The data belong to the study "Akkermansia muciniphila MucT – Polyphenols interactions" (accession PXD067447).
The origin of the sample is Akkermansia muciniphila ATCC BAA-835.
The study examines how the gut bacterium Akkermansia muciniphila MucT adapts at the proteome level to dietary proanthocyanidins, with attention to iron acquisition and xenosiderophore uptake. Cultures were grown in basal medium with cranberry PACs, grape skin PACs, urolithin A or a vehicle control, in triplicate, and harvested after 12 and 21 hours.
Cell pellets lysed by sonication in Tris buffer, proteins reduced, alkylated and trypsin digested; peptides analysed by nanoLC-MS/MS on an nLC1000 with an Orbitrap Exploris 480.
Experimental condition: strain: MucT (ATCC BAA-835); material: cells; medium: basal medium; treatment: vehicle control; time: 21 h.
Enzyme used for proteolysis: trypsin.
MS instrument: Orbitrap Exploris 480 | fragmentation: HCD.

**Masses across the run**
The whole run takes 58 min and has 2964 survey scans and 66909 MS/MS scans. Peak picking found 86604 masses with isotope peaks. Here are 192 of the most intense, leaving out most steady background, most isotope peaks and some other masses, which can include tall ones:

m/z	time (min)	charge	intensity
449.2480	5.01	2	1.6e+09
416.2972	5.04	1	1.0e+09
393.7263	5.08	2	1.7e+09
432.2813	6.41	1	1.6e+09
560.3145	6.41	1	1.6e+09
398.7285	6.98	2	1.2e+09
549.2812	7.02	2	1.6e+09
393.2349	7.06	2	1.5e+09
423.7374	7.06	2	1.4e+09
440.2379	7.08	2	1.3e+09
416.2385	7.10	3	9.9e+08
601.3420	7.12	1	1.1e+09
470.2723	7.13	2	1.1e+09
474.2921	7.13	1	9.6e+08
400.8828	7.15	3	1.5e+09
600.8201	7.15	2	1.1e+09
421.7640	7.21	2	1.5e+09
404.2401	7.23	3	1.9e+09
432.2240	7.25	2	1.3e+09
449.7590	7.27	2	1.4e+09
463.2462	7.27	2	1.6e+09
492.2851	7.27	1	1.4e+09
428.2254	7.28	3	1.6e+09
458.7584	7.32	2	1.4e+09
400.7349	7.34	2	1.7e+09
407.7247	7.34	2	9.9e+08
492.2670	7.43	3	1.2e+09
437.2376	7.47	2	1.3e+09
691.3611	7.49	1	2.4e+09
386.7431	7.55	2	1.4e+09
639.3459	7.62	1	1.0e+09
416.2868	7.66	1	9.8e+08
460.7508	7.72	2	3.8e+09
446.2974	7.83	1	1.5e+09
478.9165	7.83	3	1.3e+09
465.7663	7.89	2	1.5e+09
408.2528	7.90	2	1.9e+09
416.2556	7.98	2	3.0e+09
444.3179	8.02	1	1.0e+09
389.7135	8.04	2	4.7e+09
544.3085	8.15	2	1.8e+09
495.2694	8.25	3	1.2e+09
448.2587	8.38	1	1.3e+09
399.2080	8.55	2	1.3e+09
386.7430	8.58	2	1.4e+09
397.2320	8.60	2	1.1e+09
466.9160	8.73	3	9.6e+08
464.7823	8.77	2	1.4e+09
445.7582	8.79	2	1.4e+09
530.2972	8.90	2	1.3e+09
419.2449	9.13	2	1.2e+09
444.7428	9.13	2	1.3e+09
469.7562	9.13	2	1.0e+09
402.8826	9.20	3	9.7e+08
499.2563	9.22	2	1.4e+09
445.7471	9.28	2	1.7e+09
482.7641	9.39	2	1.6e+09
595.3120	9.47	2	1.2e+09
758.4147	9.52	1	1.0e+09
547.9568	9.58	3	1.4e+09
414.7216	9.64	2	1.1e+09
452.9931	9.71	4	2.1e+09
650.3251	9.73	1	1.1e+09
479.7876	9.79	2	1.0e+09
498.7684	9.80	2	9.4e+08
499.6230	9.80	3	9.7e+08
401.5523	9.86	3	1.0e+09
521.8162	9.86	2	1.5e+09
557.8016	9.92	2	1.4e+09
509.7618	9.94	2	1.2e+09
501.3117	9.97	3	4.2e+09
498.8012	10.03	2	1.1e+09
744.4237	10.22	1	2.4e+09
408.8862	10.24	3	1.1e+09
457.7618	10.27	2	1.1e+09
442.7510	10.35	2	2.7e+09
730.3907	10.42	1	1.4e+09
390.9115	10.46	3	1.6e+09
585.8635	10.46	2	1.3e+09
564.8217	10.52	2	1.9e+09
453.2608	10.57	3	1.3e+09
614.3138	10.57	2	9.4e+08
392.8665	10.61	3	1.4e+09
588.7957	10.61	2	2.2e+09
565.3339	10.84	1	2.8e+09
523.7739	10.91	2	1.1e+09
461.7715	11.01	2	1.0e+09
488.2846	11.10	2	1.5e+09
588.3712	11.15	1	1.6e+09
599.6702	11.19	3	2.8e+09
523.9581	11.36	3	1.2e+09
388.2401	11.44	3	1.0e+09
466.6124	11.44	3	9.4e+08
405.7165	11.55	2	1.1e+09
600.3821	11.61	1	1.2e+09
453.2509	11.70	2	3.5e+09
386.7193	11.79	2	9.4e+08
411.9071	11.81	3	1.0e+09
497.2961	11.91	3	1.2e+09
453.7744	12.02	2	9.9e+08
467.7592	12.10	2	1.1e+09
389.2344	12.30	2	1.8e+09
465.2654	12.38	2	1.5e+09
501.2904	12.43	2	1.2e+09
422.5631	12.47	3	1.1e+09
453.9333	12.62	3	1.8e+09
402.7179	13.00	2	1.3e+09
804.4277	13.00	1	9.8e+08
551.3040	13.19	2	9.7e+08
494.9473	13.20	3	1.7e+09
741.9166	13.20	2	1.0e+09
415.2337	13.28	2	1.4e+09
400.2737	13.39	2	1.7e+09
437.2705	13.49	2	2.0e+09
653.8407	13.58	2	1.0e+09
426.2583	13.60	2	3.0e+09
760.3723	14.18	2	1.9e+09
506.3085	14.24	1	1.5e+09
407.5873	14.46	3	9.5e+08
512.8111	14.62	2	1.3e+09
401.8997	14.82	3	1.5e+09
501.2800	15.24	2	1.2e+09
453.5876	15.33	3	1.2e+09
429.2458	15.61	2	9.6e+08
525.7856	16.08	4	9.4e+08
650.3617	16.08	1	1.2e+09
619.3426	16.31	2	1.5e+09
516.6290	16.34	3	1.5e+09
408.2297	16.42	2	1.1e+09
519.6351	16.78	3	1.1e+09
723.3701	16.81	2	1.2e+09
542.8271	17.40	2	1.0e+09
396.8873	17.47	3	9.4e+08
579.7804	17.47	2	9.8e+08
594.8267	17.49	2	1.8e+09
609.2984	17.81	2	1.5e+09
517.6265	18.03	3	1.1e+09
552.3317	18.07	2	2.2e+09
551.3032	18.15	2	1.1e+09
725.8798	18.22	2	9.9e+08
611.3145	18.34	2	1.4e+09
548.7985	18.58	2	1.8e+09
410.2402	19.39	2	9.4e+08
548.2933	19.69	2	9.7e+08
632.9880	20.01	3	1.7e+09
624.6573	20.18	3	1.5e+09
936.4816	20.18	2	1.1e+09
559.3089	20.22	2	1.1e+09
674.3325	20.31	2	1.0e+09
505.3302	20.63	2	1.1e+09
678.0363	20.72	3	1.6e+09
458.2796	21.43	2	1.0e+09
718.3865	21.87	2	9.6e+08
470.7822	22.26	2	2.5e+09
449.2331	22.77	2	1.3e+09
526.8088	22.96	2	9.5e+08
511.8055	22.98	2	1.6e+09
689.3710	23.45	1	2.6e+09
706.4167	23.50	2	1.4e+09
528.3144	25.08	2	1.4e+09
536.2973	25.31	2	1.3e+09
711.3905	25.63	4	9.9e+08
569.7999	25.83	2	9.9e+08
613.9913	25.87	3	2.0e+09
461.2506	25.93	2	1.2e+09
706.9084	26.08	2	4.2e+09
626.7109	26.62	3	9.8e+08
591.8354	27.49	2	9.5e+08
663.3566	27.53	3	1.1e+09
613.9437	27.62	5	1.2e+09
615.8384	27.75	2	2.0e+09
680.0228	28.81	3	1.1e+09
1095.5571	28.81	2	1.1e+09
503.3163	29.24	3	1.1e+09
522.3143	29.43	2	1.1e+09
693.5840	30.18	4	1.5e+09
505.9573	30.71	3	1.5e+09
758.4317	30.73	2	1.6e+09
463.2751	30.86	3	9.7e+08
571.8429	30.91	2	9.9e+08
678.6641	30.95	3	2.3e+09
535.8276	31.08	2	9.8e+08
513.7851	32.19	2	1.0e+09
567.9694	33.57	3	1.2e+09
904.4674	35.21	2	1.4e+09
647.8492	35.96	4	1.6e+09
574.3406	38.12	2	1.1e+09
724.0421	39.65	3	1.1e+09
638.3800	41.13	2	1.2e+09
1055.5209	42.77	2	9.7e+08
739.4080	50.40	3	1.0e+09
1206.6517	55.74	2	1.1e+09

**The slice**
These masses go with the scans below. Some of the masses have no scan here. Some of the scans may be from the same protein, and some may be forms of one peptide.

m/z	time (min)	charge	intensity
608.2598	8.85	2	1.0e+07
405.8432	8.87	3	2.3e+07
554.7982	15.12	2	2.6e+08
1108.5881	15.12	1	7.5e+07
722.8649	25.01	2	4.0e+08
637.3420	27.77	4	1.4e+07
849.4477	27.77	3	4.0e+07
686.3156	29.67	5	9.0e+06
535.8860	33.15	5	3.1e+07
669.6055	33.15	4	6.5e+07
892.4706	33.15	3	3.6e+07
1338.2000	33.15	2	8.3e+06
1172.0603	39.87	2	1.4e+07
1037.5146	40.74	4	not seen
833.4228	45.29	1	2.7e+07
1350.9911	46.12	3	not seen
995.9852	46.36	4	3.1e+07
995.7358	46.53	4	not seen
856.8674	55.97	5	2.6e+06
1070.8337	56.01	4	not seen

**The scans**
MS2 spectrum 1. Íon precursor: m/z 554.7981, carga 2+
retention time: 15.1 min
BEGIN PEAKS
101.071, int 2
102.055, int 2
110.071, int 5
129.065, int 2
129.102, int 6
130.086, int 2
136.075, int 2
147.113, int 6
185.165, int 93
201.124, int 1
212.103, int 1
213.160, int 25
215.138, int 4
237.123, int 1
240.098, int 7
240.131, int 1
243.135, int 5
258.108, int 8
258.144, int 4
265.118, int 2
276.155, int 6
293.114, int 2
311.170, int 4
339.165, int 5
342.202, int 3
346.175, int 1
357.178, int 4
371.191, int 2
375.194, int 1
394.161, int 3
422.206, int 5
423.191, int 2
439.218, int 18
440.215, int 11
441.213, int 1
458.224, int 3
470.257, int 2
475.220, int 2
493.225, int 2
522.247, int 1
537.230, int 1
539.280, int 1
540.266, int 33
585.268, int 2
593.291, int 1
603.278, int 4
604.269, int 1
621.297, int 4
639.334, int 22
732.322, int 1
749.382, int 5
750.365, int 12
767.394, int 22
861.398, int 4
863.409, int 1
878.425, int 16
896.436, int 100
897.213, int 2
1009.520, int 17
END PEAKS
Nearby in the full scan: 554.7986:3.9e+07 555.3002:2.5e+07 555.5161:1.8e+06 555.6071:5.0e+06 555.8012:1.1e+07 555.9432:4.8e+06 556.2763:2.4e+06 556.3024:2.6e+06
Identified fragments:
- 896.436: y7
- 185.165: a2
- 540.266: y4
- 213.160: b2
- 639.334: y5
- 767.394: y6
- 439.218: y3
- 1009.520: y8
- 878.425: y7-H2O
- 750.365: y6-NH3
- 258.108: internal EQ
- 240.098: internal EQ-H2O
- 276.155: y2
- 147.113: y1
- 129.102: y1-H2O
- 243.135: internal IE
- 749.382: y6-H2O
- 339.165: internal EQV-H2O
- 357.178: internal EQV
- 215.138: internal IE-CO
- 258.144: y2-H2O
- 394.161: internal TYE
- 458.224: internal EQVT
- 342.202: b3
- 470.257: b4
- 371.191: internal IEQ
- 265.118: internal TY
- 493.225: internal VTYE
- 136.075: imm(Y)
- 102.055: imm(E)
- 130.086: y1-NH3
- 293.114: internal YE
- 101.071: imm(Q)
- 237.123: internal TY-CO
- 375.194: y6-H2O²⁺
- 201.124: internal VT
Potential peptides:
#1 VIEQVTYEK (0.99)
From: Carboxyl transferase (Amuc_0201, B2UM96)

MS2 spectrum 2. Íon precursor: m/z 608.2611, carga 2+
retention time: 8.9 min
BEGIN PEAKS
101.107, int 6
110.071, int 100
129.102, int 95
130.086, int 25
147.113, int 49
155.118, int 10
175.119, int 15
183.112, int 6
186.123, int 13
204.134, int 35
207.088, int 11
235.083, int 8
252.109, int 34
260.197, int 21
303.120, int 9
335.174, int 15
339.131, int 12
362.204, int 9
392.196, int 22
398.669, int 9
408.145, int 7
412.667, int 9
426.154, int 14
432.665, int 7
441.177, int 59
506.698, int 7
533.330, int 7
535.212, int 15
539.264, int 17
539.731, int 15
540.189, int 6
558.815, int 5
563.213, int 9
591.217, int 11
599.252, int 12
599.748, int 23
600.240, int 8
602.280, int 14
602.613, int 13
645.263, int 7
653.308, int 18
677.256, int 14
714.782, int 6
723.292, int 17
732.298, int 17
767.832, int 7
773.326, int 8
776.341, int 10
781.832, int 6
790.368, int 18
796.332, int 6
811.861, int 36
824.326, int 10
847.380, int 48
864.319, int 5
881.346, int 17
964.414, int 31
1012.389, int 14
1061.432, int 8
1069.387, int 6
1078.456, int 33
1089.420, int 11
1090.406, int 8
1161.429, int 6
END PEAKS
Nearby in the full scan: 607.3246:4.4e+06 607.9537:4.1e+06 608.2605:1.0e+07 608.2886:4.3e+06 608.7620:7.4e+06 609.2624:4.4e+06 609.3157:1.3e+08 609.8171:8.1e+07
Identified fragments:
- 110.071: imm(H)
- 129.102: y1-H2O
- 441.177: b7²⁺
- 147.113: y1
- 204.134: y2
- 252.109: b2
- 1078.456: y9
- 964.414: y8
- 130.086: y1-NH3
- 599.748: p-NH3²⁺
- 392.196: y4
- 653.308: y6
- 790.368: y7
- 539.264: y5
- 881.346: b7
- 539.731: y9²⁺
- 335.174: y3
- 535.212: b9²⁺
- 677.256: b5
- 1012.389: b8
- 426.154: b3
- 186.123: y2-H2O
- 339.131: b5²⁺
- 599.252: p-H2O²⁺
- 824.326: b6
- 563.213: b4
- 412.667: b6²⁺
- 1061.432: y9-NH3
- 235.083: b2-NH3
- 506.698: b8²⁺
- 432.665: b7-NH3²⁺
- 408.145: b3-H2O
- 796.332: a6
- 101.107: imm(K)
- 864.319: b7-NH3
Potential peptides:
#1 HNC[Propionamide]HNFGMGK (0.90)
From: Carboxyl transferase (Amuc_0201, B2UM96)

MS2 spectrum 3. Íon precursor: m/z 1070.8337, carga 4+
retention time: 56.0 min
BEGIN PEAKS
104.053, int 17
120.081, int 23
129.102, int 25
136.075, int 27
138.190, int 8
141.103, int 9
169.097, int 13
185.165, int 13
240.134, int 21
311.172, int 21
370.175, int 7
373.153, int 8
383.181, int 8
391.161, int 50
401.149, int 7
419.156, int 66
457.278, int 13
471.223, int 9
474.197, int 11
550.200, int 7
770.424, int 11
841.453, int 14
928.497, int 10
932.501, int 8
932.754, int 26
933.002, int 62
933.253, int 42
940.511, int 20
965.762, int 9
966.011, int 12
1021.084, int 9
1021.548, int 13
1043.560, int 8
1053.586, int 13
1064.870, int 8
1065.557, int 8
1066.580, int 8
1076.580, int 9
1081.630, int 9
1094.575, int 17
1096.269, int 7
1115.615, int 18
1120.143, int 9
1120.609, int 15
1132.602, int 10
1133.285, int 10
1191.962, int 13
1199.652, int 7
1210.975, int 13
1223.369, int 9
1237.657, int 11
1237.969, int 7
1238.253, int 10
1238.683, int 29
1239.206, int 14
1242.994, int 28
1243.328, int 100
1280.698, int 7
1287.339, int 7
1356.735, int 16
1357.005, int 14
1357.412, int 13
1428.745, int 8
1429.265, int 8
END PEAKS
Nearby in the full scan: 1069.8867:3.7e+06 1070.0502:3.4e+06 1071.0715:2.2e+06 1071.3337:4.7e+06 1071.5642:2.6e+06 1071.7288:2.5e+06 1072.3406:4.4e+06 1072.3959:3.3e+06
Identified fragments:
- 129.102: y1-H2O
- 120.081: imm(F)
- 1356.735: y38³⁺
- 1120.609: b20²⁺
- 457.278: y4
- 185.165: a2
- 770.424: y7
- 1133.285: b32³⁺
- 1076.580: b30³⁺
- 1120.143: y22²⁺
- 1021.084: y20²⁺
- 1043.560: b29³⁺
- 1066.580: p-NH3⁴⁺
- 1428.745: b26-NH3²⁺
Potential peptides:
#1 LVDNGDFLEVHKDFAKNVVVGFGRICGVVVGIIANQPNVK (0.60)
From: Carboxyl transferase (Amuc_0201, B2UM96), if the peptide is right

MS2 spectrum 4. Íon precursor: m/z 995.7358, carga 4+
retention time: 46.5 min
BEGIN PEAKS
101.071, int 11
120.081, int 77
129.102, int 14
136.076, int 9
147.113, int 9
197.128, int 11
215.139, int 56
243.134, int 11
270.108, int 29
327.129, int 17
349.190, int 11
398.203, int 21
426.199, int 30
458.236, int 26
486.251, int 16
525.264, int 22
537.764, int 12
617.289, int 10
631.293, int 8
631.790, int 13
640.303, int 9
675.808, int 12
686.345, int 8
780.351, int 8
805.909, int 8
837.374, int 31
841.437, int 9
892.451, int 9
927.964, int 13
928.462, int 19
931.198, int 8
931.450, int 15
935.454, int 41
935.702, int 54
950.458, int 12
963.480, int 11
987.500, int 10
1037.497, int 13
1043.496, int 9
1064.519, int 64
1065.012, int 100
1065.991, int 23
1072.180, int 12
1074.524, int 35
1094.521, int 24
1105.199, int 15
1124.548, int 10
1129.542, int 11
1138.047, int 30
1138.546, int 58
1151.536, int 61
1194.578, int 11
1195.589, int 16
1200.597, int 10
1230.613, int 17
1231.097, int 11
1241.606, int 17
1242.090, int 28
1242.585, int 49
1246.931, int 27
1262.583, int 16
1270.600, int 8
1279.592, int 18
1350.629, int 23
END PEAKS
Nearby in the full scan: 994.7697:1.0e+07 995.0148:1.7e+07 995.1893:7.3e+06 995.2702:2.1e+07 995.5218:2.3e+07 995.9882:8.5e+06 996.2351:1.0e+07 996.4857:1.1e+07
Identified fragments:
- 120.081: imm(F)
- 1151.536: y11
- 215.139: a2
- 837.374: y7
- 426.199: internal PGDGV
- 270.108: internal PGD
- 1094.521: y10
- 1350.629: y13
- 525.264: internal PGDGVV
- 1279.592: y12
- 327.129: internal PGDG
- 486.251: y4
- 1262.583: y12-NH3
- 129.102: y1-H2O
- 631.790: y12-NH3²⁺
- 1037.497: y9
- 950.458: y8
- 675.808: y13²⁺
- 243.134: b2
- 101.071: imm(Q)
- 349.190: y3
- 617.289: y5
- 136.076: imm(Y)
- 640.303: y12²⁺
- 147.113: y1
- 780.351: y6
- 631.293: y12-H2O²⁺
Potential peptides:
#1 EIPGDGVVSGFGLVDGRPVACAASDFLAQGGSLGYMHAMK (0.90)
From: Carboxyl transferase (Amuc_0201, B2UM96)

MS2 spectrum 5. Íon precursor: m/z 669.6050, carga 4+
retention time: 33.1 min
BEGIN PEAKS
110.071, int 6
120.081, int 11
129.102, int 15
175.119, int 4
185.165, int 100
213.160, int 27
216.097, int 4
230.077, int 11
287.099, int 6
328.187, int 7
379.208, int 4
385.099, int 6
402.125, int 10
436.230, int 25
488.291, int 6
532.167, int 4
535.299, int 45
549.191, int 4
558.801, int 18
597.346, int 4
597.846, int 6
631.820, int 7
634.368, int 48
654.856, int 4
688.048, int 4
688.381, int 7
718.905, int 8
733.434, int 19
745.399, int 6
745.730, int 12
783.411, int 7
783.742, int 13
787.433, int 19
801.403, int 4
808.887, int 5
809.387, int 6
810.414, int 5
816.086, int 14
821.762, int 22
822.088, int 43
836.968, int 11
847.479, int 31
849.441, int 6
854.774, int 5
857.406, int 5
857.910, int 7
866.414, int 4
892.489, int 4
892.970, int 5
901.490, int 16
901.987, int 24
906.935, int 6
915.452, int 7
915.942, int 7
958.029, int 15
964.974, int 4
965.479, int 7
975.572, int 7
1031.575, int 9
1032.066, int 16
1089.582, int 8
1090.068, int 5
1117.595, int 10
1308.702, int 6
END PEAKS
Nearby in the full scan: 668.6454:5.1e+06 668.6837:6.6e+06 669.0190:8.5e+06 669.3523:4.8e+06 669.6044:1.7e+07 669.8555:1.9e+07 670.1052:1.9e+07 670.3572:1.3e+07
Identified fragments:
- 185.165: a2
- 634.368: y6
- 535.299: y5
- 847.479: y8
- 213.160: b2
- 436.230: y4
- 901.987: y16²⁺ M+1
- 733.434: y7
- 787.433: y14²⁺
- 901.490: y16²⁺
- 958.029: y17²⁺
- 783.742: y21³⁺ M+1
- 745.730: y20³⁺ M+1
- 836.968: y15²⁺
- 120.081: imm(F)
- 230.077: internal DN
- 1117.595: y20²⁺
- 402.125: internal DNGD
- 1031.575: y18²⁺
- 718.905: y13²⁺
- 328.187: b3
- 783.411: y21³⁺
- 975.572: y9
- 688.381: y18³⁺ M+1
- 287.099: internal DNG
- 1308.702: y12
- 110.071: imm(H)
- 745.399: y20³⁺
- 597.846: y11²⁺ M+1
- 488.291: y9²⁺
- 854.774: y23³⁺
- 892.970: y16-NH3²⁺
- 857.406: b8-NH3
- 597.346: y11²⁺
- 175.119: y1
- 892.489: y16-H2O²⁺
- 688.048: y18³⁺
- 654.856: y12²⁺
- 379.208: y3
Potential peptides:
#1 LVDNGDFLEVHKDFAKNVVVGFGR (0.99)
From: Carboxyl transferase (Amuc_0201, B2UM96)

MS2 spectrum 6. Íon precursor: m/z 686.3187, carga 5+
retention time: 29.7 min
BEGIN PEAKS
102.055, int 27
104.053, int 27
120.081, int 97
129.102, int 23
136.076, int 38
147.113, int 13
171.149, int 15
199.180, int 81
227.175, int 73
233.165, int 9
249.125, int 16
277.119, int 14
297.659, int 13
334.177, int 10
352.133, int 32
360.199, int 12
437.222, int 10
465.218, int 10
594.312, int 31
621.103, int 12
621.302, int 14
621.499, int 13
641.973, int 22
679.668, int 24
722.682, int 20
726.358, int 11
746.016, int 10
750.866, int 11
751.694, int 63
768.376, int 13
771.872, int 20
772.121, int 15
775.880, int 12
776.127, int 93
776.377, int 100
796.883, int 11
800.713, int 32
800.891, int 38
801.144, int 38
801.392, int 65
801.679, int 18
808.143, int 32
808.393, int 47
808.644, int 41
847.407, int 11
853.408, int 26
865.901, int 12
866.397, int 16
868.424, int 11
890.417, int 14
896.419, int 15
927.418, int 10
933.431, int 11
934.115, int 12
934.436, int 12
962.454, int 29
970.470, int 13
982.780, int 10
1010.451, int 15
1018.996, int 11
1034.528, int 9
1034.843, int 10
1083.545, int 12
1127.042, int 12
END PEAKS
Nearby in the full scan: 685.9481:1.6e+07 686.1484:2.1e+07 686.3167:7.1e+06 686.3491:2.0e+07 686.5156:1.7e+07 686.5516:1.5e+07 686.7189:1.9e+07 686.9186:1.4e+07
Identified fragments:
- 120.081: imm(F)
- 751.694: y19³⁺
- 136.076: imm(Y)
- 352.133: b3
- 800.713: y20³⁺
- 962.454: y16²⁺
- 102.055: imm(E)
- 104.053: imm(M)
- 853.408: y22³⁺
- 679.668: y17³⁺
- 129.102: y1-H2O
- 641.973: y16³⁺
- 722.682: y18³⁺
- 896.419: y23³⁺
- 147.113: y1
- 1127.042: y19²⁺
- 868.424: y14²⁺
- 1018.996: y17²⁺
- 334.177: internal GYL
- 465.218: b4
- 437.222: a4
Potential peptides:
#1 MGYLFEEGTFSEIGMHVRHNC[Propionamide]HNFGMGKK (0.30)
From: Carboxyl transferase (Amuc_0201, B2UM96), if the peptide is right

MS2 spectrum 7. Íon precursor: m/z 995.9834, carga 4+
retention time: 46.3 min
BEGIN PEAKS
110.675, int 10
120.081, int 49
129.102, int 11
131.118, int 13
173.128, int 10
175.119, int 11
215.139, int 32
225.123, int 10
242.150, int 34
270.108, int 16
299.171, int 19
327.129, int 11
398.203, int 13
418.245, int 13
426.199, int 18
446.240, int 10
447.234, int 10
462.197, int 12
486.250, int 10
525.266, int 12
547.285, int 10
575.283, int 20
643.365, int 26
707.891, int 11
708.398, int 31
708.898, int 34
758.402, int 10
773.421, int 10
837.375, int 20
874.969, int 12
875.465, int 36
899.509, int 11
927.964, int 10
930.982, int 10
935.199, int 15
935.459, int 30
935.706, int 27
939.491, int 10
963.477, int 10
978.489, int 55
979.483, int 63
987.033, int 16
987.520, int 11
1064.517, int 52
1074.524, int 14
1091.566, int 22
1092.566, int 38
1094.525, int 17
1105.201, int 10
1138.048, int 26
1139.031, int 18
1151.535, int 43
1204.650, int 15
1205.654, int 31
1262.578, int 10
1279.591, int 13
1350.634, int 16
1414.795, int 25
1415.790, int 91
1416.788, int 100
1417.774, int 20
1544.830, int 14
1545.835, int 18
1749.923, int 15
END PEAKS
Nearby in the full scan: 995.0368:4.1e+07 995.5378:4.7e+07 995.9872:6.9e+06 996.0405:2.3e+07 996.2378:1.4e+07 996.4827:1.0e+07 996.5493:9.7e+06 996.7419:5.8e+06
Identified fragments:
- 120.081: imm(F)
- 1151.535: y11
- 215.139: a2
- 837.375: y7
- 1350.634: y13
- 935.199: y38⁴⁺
- 1279.591: y12
- 129.102: y1-H2O
- 963.477: y39⁴⁺
- 225.123: b2-H2O
- 486.250: y4
- 1262.578: y12-NH3
Potential peptides:
#1 EIPGDGVVSGFGLVDGRPVACAASDFLAQGGSLGYMHAMK with an M+1 precursor (0.35)
From: Carboxyl transferase (Amuc_0201, B2UM96), if the peptide is right

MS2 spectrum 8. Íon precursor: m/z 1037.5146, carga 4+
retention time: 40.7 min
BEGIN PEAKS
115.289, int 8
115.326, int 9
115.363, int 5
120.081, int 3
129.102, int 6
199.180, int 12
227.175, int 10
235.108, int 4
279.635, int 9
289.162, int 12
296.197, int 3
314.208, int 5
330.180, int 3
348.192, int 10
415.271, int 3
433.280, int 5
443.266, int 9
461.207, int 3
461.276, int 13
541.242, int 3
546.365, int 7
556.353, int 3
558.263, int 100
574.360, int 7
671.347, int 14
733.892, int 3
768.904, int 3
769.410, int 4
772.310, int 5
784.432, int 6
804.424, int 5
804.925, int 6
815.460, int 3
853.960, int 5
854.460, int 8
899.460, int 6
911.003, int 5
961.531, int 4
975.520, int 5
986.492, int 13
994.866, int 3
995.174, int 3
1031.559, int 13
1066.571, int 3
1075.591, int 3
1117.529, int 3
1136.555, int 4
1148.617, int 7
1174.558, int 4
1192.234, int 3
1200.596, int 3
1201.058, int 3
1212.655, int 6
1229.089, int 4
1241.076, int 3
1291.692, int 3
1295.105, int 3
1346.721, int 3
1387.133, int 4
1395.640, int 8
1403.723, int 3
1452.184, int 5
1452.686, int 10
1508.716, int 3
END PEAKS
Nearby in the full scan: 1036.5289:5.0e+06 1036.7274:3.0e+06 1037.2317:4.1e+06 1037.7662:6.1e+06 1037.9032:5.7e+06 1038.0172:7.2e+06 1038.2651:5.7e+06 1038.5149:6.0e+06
Identified fragments:
- 558.263: y5
- 671.347: y6
- 461.276: b4
- 986.492: y9
- 289.162: y2
- 199.180: a2
- 348.192: internal LSF
- 227.175: b2
- 443.266: b4-H2O
- 279.635: y5²⁺
- 574.360: b5
- 546.365: a5
- 899.460: y8
- 784.432: y7
- 314.208: b3
- 433.280: a4
- 1174.558: y11
- 235.108: internal SF
- 461.207: y4
- 330.180: internal LSF-H2O
- 296.197: b3-H2O
- 541.242: y5-NH3
- 120.081: imm(F)
- 1117.529: y10
- 556.353: b5-H2O
Potential peptides:
#1 LLSFLPSNNTEEPPHKLNTPLDLSADEGMSDLIPGDNR (0.90)
From: Carboxyl transferase (Amuc_0201, B2UM96)

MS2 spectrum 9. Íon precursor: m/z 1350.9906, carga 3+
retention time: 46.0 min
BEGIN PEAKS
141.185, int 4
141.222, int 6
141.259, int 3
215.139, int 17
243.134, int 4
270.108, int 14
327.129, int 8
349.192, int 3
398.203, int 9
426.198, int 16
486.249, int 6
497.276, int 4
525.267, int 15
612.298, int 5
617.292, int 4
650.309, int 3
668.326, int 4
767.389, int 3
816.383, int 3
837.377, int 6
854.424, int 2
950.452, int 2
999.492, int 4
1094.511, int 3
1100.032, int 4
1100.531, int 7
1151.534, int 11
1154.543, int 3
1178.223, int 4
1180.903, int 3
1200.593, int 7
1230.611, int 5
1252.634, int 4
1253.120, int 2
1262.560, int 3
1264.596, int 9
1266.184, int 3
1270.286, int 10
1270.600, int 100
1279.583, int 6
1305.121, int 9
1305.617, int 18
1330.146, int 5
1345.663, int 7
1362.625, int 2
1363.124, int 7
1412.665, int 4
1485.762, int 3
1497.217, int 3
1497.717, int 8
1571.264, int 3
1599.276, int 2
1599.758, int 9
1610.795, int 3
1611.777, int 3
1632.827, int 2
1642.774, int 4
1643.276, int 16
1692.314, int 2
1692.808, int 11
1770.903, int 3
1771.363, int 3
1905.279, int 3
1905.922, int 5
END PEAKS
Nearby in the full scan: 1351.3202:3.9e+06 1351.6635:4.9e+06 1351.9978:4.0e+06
Identified fragments:
- 1305.617: y25²⁺ M+1
- 215.139: a2
- 426.198: internal PGDGV
- 1643.276: y32²⁺ M+1
- 525.267: internal PGDGVV
- 270.108: internal PGD
- 1151.534: y11
- 1305.121: y25²⁺
- 1497.717: y29²⁺ M+1
- 327.129: internal PGDG
- 1363.124: y26²⁺ M+1
- 837.377: y7
- 1279.583: y12
- 486.249: y4
- 668.326: b7
- 1642.774: y32²⁺
- 243.134: b2
- 617.292: y5
- 1262.560: y12-NH3
- 1610.795: y15
- 349.192: y3
- 1094.511: y10
- 767.389: b8
- 1497.217: y29²⁺
- 650.309: b7-H2O
- 1362.625: y26²⁺
- 1599.276: y31²⁺
- 950.452: y8
- 1692.314: y33²⁺
- 854.424: b9
Potential peptides:
#1 EIPGDGVVSGFGLVDGRPVAC[Propionamide]AASDFLAQGGSLGYMHAMK (0.30)
From: Carboxyl transferase (Amuc_0201, B2UM96), if the peptide is right

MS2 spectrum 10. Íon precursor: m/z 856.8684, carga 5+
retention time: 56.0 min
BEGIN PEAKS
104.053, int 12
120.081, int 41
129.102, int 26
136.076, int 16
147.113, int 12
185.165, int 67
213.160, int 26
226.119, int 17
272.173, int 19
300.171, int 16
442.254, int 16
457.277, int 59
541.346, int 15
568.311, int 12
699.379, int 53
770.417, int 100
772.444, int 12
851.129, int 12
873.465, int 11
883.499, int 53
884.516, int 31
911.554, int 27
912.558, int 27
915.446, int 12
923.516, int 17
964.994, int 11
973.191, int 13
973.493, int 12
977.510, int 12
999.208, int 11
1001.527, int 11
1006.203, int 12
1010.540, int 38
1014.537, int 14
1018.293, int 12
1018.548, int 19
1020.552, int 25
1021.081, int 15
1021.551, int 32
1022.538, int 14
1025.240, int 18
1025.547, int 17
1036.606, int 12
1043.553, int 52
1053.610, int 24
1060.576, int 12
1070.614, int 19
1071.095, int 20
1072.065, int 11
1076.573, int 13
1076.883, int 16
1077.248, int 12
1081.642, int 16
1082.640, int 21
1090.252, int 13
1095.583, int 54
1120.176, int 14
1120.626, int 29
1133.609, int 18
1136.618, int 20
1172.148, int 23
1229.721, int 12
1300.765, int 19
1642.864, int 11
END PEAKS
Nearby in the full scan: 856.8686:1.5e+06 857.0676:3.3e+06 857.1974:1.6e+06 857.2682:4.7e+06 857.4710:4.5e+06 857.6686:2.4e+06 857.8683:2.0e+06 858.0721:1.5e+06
Identified fragments:
- 770.417: y7
- 185.165: a2
- 457.277: y4
- 1095.583: b31³⁺
- 883.499: y8
- 699.379: y6
- 1043.553: b29³⁺
- 120.081: imm(F)
- 1010.540: b28³⁺
- 884.516: y26³⁺
- 129.102: y1-H2O
- 213.160: b2
- 1053.610: y10
- 1070.614: y21²⁺
- 226.119: internal QP
- 442.254: y8²⁺
- 1021.081: y20²⁺
- 1076.573: b30³⁺
- 977.510: b27³⁺
- 147.113: y1
- 568.311: y5-NH3
- 1642.864: b31²⁺
Potential peptides:
#1 LVDNGDFLEVHKDFAKNVVVGFGRICGVVVGIIANQPNVK (0.90)
From: Carboxyl transferase (Amuc_0201, B2UM96)

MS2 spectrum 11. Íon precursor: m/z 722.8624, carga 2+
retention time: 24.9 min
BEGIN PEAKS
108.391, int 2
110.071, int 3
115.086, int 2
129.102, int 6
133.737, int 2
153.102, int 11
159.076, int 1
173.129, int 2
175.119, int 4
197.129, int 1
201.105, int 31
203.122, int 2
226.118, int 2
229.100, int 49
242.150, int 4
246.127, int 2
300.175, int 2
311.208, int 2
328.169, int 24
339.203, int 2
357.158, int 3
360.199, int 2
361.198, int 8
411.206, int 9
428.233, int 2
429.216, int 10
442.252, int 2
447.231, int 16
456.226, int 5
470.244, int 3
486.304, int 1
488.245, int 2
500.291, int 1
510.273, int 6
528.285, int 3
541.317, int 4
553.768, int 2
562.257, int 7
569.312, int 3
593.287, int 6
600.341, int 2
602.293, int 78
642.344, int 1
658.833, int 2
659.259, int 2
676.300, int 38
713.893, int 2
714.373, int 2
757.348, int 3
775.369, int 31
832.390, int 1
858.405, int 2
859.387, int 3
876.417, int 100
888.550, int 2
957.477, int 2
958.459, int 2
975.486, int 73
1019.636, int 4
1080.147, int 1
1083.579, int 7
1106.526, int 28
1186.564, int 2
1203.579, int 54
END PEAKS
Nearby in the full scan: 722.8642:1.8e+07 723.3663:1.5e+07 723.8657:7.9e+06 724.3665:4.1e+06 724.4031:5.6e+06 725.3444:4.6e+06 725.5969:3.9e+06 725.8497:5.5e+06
Identified fragments:
- 876.417: y9
- 602.293: y12²⁺
- 975.486: y10
- 1203.579: y12
- 229.100: internal PM
- 676.300: y7
- 775.369: y8
- 201.105: internal PM-CO
- 1106.526: y11
- 328.169: internal PMV
- 447.231: y5
- 429.216: y5-H2O
- 562.257: y6
- 593.287: y12-H2O²⁺
- 175.119: y1
- 242.150: b3
- 541.317: a6
- 470.244: b5
- 569.312: b6
- 859.387: y9-NH3
- 528.285: internal PMVTV
- 339.203: b4
- 360.199: y4
- 658.833: y13²⁺
- 958.459: y10-NH3
- 858.405: y9-H2O
- 311.208: a4
- 553.768: y11²⁺
- 957.477: y10-H2O
- 488.245: y10²⁺
Potential peptides:
#1 AGIPMVTVNDSGGAR (0.99)
From: Carboxyl transferase (Amuc_0201, B2UM96)

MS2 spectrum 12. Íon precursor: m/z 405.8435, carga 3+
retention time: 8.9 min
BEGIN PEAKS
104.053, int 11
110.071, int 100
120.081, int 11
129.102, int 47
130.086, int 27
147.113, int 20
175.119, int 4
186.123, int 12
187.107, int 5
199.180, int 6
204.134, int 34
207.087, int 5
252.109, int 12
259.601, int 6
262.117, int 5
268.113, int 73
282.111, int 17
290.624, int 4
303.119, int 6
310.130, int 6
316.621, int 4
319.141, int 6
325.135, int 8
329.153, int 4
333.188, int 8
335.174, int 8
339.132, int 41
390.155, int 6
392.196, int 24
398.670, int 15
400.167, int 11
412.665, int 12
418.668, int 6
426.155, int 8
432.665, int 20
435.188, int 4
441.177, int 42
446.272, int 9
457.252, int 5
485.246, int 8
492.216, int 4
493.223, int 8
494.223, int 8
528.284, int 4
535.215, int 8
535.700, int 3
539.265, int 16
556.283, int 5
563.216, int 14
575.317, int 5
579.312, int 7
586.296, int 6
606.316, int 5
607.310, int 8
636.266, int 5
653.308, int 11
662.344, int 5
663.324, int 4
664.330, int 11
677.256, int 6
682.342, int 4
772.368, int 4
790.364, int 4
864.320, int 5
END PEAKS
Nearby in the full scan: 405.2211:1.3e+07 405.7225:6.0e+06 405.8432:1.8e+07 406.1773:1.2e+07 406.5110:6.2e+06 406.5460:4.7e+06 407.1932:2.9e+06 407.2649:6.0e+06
Same neutral mass as scan 2, in a different charge state and at about the same time. Shared peaks include that scan's b7²⁺, y1, y2, y3, y4, y5, y6 and y7.
Identified fragments:
- 110.071: imm(H)
- 129.102: y1-H2O
- 441.177: b7²⁺
- 339.132: b5²⁺
- 204.134: y2
- 130.086: y1-NH3
- 392.196: y4
- 432.665: b7-NH3²⁺
- 147.113: y1
- 282.111: b4²⁺
- 539.265: y5
- 563.216: b4
- 252.109: b2
- 186.123: y2-H2O
- 412.665: b6²⁺
- 104.053: imm(M)
- 400.167: p-NH3³⁺
- 653.308: y6
- 120.081: imm(F)
- 426.155: b3
- 335.174: y3
- 319.141: internal NFG
- 677.256: b5
- 262.117: internal NF
- 864.320: b7-NH3
- 187.107: y2-NH3
- 790.364: y7
Potential peptides:
#1 HNC[Propionamide]HNFGMGK (0.90)
From: Carboxyl transferase (Amuc_0201, B2UM96)

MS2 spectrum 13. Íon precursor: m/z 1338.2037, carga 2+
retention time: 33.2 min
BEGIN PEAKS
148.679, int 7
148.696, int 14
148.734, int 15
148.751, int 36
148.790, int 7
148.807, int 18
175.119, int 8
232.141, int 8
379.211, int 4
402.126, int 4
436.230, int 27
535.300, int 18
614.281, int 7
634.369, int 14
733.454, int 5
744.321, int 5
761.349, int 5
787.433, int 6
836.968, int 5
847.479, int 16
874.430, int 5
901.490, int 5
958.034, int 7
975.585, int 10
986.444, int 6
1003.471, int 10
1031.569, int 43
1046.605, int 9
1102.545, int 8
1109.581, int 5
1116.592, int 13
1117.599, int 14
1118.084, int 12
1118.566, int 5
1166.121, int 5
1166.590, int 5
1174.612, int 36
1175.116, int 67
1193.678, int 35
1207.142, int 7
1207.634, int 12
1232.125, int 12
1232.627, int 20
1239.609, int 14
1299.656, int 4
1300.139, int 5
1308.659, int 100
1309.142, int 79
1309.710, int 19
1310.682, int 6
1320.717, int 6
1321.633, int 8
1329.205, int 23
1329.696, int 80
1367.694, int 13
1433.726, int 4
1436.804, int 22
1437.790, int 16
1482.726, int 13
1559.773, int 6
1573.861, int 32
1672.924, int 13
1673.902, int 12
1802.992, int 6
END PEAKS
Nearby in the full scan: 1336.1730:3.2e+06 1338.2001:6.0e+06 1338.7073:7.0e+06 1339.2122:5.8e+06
The same neutral mass as scan 5, in a different charge state and at about the same time. Shared peaks include scan 5's y8, y9, y14²⁺, y15²⁺, y16²⁺, y17²⁺, y18²⁺ and y20²⁺.
Identified fragments:
- 1329.696: p-NH3²⁺
- 1175.116: y21²⁺ M+1
- 1031.569: y18²⁺
- 1174.612: y21²⁺
- 1193.678: y11
- 1573.861: y14
- 436.230: y4
- 1329.205: p-H2O²⁺
- 1436.804: y13
- 1232.627: y22²⁺ M+1
- 535.300: y5
- 847.479: y8
- 634.369: y6
- 1117.599: y20²⁺
- 1239.609: b11
- 1367.694: b12
- 1482.726: b13
- 1672.924: y15
- 1232.125: y22²⁺
- 975.585: y9
- 1003.471: b9
- 1046.605: y10
- 175.119: y1
- 232.141: y2
- 1102.545: b10
- 614.281: b6
- 958.034: y17²⁺
- 787.433: y14²⁺
- 986.444: b9-NH3
- 744.321: b7-NH3
- 874.430: b8
- 761.349: b7
- 836.968: y15²⁺
- 901.490: y16²⁺
- 379.211: y3
- 402.126: internal DNGD
Potential peptides:
#1 LVDNGDFLEVHKDFAKNVVVGFGR (0.99)
From: Carboxyl transferase (Amuc_0201, B2UM96)

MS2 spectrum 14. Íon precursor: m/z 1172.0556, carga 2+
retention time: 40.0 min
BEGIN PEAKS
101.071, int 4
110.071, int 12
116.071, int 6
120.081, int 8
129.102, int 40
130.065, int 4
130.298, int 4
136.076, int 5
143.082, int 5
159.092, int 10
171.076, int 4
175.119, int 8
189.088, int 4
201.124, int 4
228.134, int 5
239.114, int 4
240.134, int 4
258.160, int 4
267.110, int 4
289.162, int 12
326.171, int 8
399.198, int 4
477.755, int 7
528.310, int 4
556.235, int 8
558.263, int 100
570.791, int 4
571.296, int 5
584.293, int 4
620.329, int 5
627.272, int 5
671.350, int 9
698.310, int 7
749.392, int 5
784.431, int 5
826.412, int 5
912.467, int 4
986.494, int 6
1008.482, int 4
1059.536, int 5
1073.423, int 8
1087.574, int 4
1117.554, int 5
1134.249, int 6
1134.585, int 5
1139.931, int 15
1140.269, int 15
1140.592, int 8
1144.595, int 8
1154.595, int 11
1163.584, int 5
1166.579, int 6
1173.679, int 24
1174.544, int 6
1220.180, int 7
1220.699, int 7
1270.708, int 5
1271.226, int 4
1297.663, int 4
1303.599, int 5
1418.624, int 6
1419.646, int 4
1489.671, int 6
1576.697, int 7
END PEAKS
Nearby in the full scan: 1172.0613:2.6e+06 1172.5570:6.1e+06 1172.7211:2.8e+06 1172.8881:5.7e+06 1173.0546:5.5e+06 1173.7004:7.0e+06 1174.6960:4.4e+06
Compared with scan 8, this peptide measures about 1803.93 Da lighter. Shared peaks include scan 8's y2, y5, y6, y7, y9 and y11.
Identified fragments:
- 558.263: y5
- 289.162: y2
- 671.350: y6
- 175.119: y1
- 326.171: internal PLD
- 1576.697: y15
- 1489.671: y14
- 1418.624: y13
- 1174.544: y11
- 986.494: y9
- 1303.599: y12
- 228.134: b2
- 784.431: y7
Potential peptides:
#1 LNTPLDLSADEGMSDLIPGDNR (0.90)
From: Carboxyl transferase (Amuc_0201, B2UM96)

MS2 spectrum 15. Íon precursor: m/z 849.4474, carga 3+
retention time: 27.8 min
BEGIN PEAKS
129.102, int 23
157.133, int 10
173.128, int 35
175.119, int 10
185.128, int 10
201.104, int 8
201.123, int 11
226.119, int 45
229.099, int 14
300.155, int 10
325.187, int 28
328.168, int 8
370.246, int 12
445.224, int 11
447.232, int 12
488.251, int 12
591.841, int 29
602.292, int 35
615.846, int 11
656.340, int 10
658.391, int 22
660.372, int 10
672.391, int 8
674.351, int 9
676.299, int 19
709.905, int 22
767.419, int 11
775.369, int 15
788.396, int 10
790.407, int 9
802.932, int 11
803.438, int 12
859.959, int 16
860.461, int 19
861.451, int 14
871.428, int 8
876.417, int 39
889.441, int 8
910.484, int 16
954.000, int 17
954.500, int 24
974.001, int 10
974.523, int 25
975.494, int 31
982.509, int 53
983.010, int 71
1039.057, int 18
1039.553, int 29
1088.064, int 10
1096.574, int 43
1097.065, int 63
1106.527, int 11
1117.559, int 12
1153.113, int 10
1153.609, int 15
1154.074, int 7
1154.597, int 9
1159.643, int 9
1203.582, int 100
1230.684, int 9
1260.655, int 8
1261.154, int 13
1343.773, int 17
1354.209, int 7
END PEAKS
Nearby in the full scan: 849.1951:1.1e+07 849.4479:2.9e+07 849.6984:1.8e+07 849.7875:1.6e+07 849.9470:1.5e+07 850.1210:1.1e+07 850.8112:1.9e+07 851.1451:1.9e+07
Compared with scan 11, this peptide measures about 1101.61 Da heavier. Recurring here: scan 11's y7, y8, y9, y10, y10²⁺, y11, y12 and y12²⁺. Moved by the same mass: that scan's b3 to 1343.773 (b13 here).
Identified fragments:
- 1203.582: y12
- 876.417: y9
- 602.292: y12²⁺
- 975.494: y10
- 974.523: b9
- 676.299: y7
- 1343.773: b13
- 775.369: y8
- 861.451: b8
- 488.251: y10²⁺
- 447.232: y5
- 370.246: internal LKAG
- 1106.527: y11
- 615.846: b12²⁺
- 300.155: b3
- 175.119: y1
- 157.133: a2
- 185.128: b2
- 790.407: b7
- 1230.684: b12
- 672.391: b13²⁺
- 328.168: internal PMV
Potential peptides:
#1 IADAQKYALKAGIPMVTVNDSGGAR (0.90)
From: Carboxyl transferase (Amuc_0201, B2UM96)

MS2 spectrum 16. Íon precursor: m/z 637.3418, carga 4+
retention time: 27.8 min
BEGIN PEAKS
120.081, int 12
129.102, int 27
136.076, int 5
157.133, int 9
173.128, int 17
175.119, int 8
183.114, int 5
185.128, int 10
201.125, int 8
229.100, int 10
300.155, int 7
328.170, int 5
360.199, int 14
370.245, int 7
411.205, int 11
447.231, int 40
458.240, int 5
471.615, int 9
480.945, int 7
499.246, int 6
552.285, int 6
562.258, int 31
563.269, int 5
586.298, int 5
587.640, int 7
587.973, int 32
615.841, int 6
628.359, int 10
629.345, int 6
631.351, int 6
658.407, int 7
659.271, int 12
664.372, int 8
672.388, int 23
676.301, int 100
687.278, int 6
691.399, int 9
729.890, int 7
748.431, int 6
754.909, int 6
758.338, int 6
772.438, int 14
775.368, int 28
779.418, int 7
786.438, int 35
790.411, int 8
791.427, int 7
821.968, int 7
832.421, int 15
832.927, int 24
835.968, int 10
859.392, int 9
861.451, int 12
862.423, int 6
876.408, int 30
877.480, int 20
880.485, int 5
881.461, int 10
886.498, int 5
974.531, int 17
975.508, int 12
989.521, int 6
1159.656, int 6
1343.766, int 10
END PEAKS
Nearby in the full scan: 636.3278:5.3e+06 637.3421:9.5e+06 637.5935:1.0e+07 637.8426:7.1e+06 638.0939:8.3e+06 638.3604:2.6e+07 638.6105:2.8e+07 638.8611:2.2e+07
The same neutral mass as scan 15, at another charge and at about the same time. The peaks in common include scan 15's b12²⁺, b13, b13²⁺, y1, y5, y7, y8 and y9.
Identified fragments:
- 676.301: y7
- 447.231: y5
- 786.438: b15²⁺
- 562.258: y6
- 876.408: y9
- 775.368: y8
- 672.388: b13²⁺
- 877.480: b17-H2O²⁺
- 974.531: b9
- 173.128: internal VT-CO
- 360.199: y4
- 659.271: y7-NH3
- 861.451: b8
- 229.100: internal PM
- 1343.766: b13
- 185.128: b2
- 835.968: b16²⁺
- 157.133: a2
- 859.392: y9-NH3
- 175.119: y1
- 201.125: internal VT
- 790.411: b7
- 300.155: b3
- 370.245: internal LKAG
- 480.945: b14³⁺
- 758.338: y8-NH3
- 615.841: b12²⁺
- 499.246: b5
- 328.170: internal PMV
- 886.498: b17²⁺
- 183.114: internal VT-H2O
- 136.076: imm(Y)
Potential peptides:
#1 IADAQKYALKAGIPMVTVNDSGGAR (0.99)
From: Carboxyl transferase (Amuc_0201, B2UM96)

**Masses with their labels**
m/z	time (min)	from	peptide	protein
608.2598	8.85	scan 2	HNC[Propionamide]HNFGMGK	Carboxyl transferase (B2UM96)
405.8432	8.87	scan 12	HNC[Propionamide]HNFGMGK	Carboxyl transferase (B2UM96)
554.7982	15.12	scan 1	VIEQVTYEK	Carboxyl transferase (B2UM96)
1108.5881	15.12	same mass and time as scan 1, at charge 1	VIEQVTYEK	Carboxyl transferase (B2UM96)
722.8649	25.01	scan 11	AGIPMVTVNDSGGAR	Carboxyl transferase (B2UM96)
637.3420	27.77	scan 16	IADAQKYALKAGIPMVTVNDSGGAR	Carboxyl transferase (B2UM96)
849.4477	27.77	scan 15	IADAQKYALKAGIPMVTVNDSGGAR	Carboxyl transferase (B2UM96)
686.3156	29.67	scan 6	MGYLFEEGTFSEIGMHVRHNC[Propionamide]HNFGMGKK (only a guess)	Carboxyl transferase (B2UM96), if the peptide is right
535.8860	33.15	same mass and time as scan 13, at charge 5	LVDNGDFLEVHKDFAKNVVVGFGR	Carboxyl transferase (B2UM96)
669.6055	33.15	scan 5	LVDNGDFLEVHKDFAKNVVVGFGR	Carboxyl transferase (B2UM96)
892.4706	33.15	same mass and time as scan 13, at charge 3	LVDNGDFLEVHKDFAKNVVVGFGR	Carboxyl transferase (B2UM96)
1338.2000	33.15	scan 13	LVDNGDFLEVHKDFAKNVVVGFGR	Carboxyl transferase (B2UM96)
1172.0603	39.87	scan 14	LNTPLDLSADEGMSDLIPGDNR	Carboxyl transferase (B2UM96)
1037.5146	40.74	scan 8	LLSFLPSNNTEEPPHKLNTPLDLSADEGMSDLIPGDNR	Carboxyl transferase (B2UM96)
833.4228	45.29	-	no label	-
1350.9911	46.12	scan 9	EIPGDGVVSGFGLVDGRPVAC[Propionamide]AASDFLAQGGSLGYMHAMK (only a guess)	Carboxyl transferase (B2UM96), if the peptide is right
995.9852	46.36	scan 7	EIPGDGVVSGFGLVDGRPVACAASDFLAQGGSLGYMHAMK with an M+1 precursor (only a guess)	Carboxyl transferase (B2UM96), if the peptide is right
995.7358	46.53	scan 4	EIPGDGVVSGFGLVDGRPVACAASDFLAQGGSLGYMHAMK	Carboxyl transferase (B2UM96)
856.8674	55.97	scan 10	LVDNGDFLEVHKDFAKNVVVGFGRICGVVVGIIANQPNVK	Carboxyl transferase (B2UM96)
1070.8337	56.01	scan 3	LVDNGDFLEVHKDFAKNVVVGFGRICGVVVGIIANQPNVK (uncertain)	Carboxyl transferase (B2UM96), if the peptide is right

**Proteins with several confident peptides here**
- Scans 1, 2, 4, 5, 8, 10, 11, 12, 13, 14, 15 and 16: 9 peptides of Carboxyl transferase (Amuc_0201, B2UM96). These scans cover residues 60-69, 71-135, 201-209, 245-282 and 294-333 of its 521 residues. Scans 3, 6, 7 and 9 may belong here too.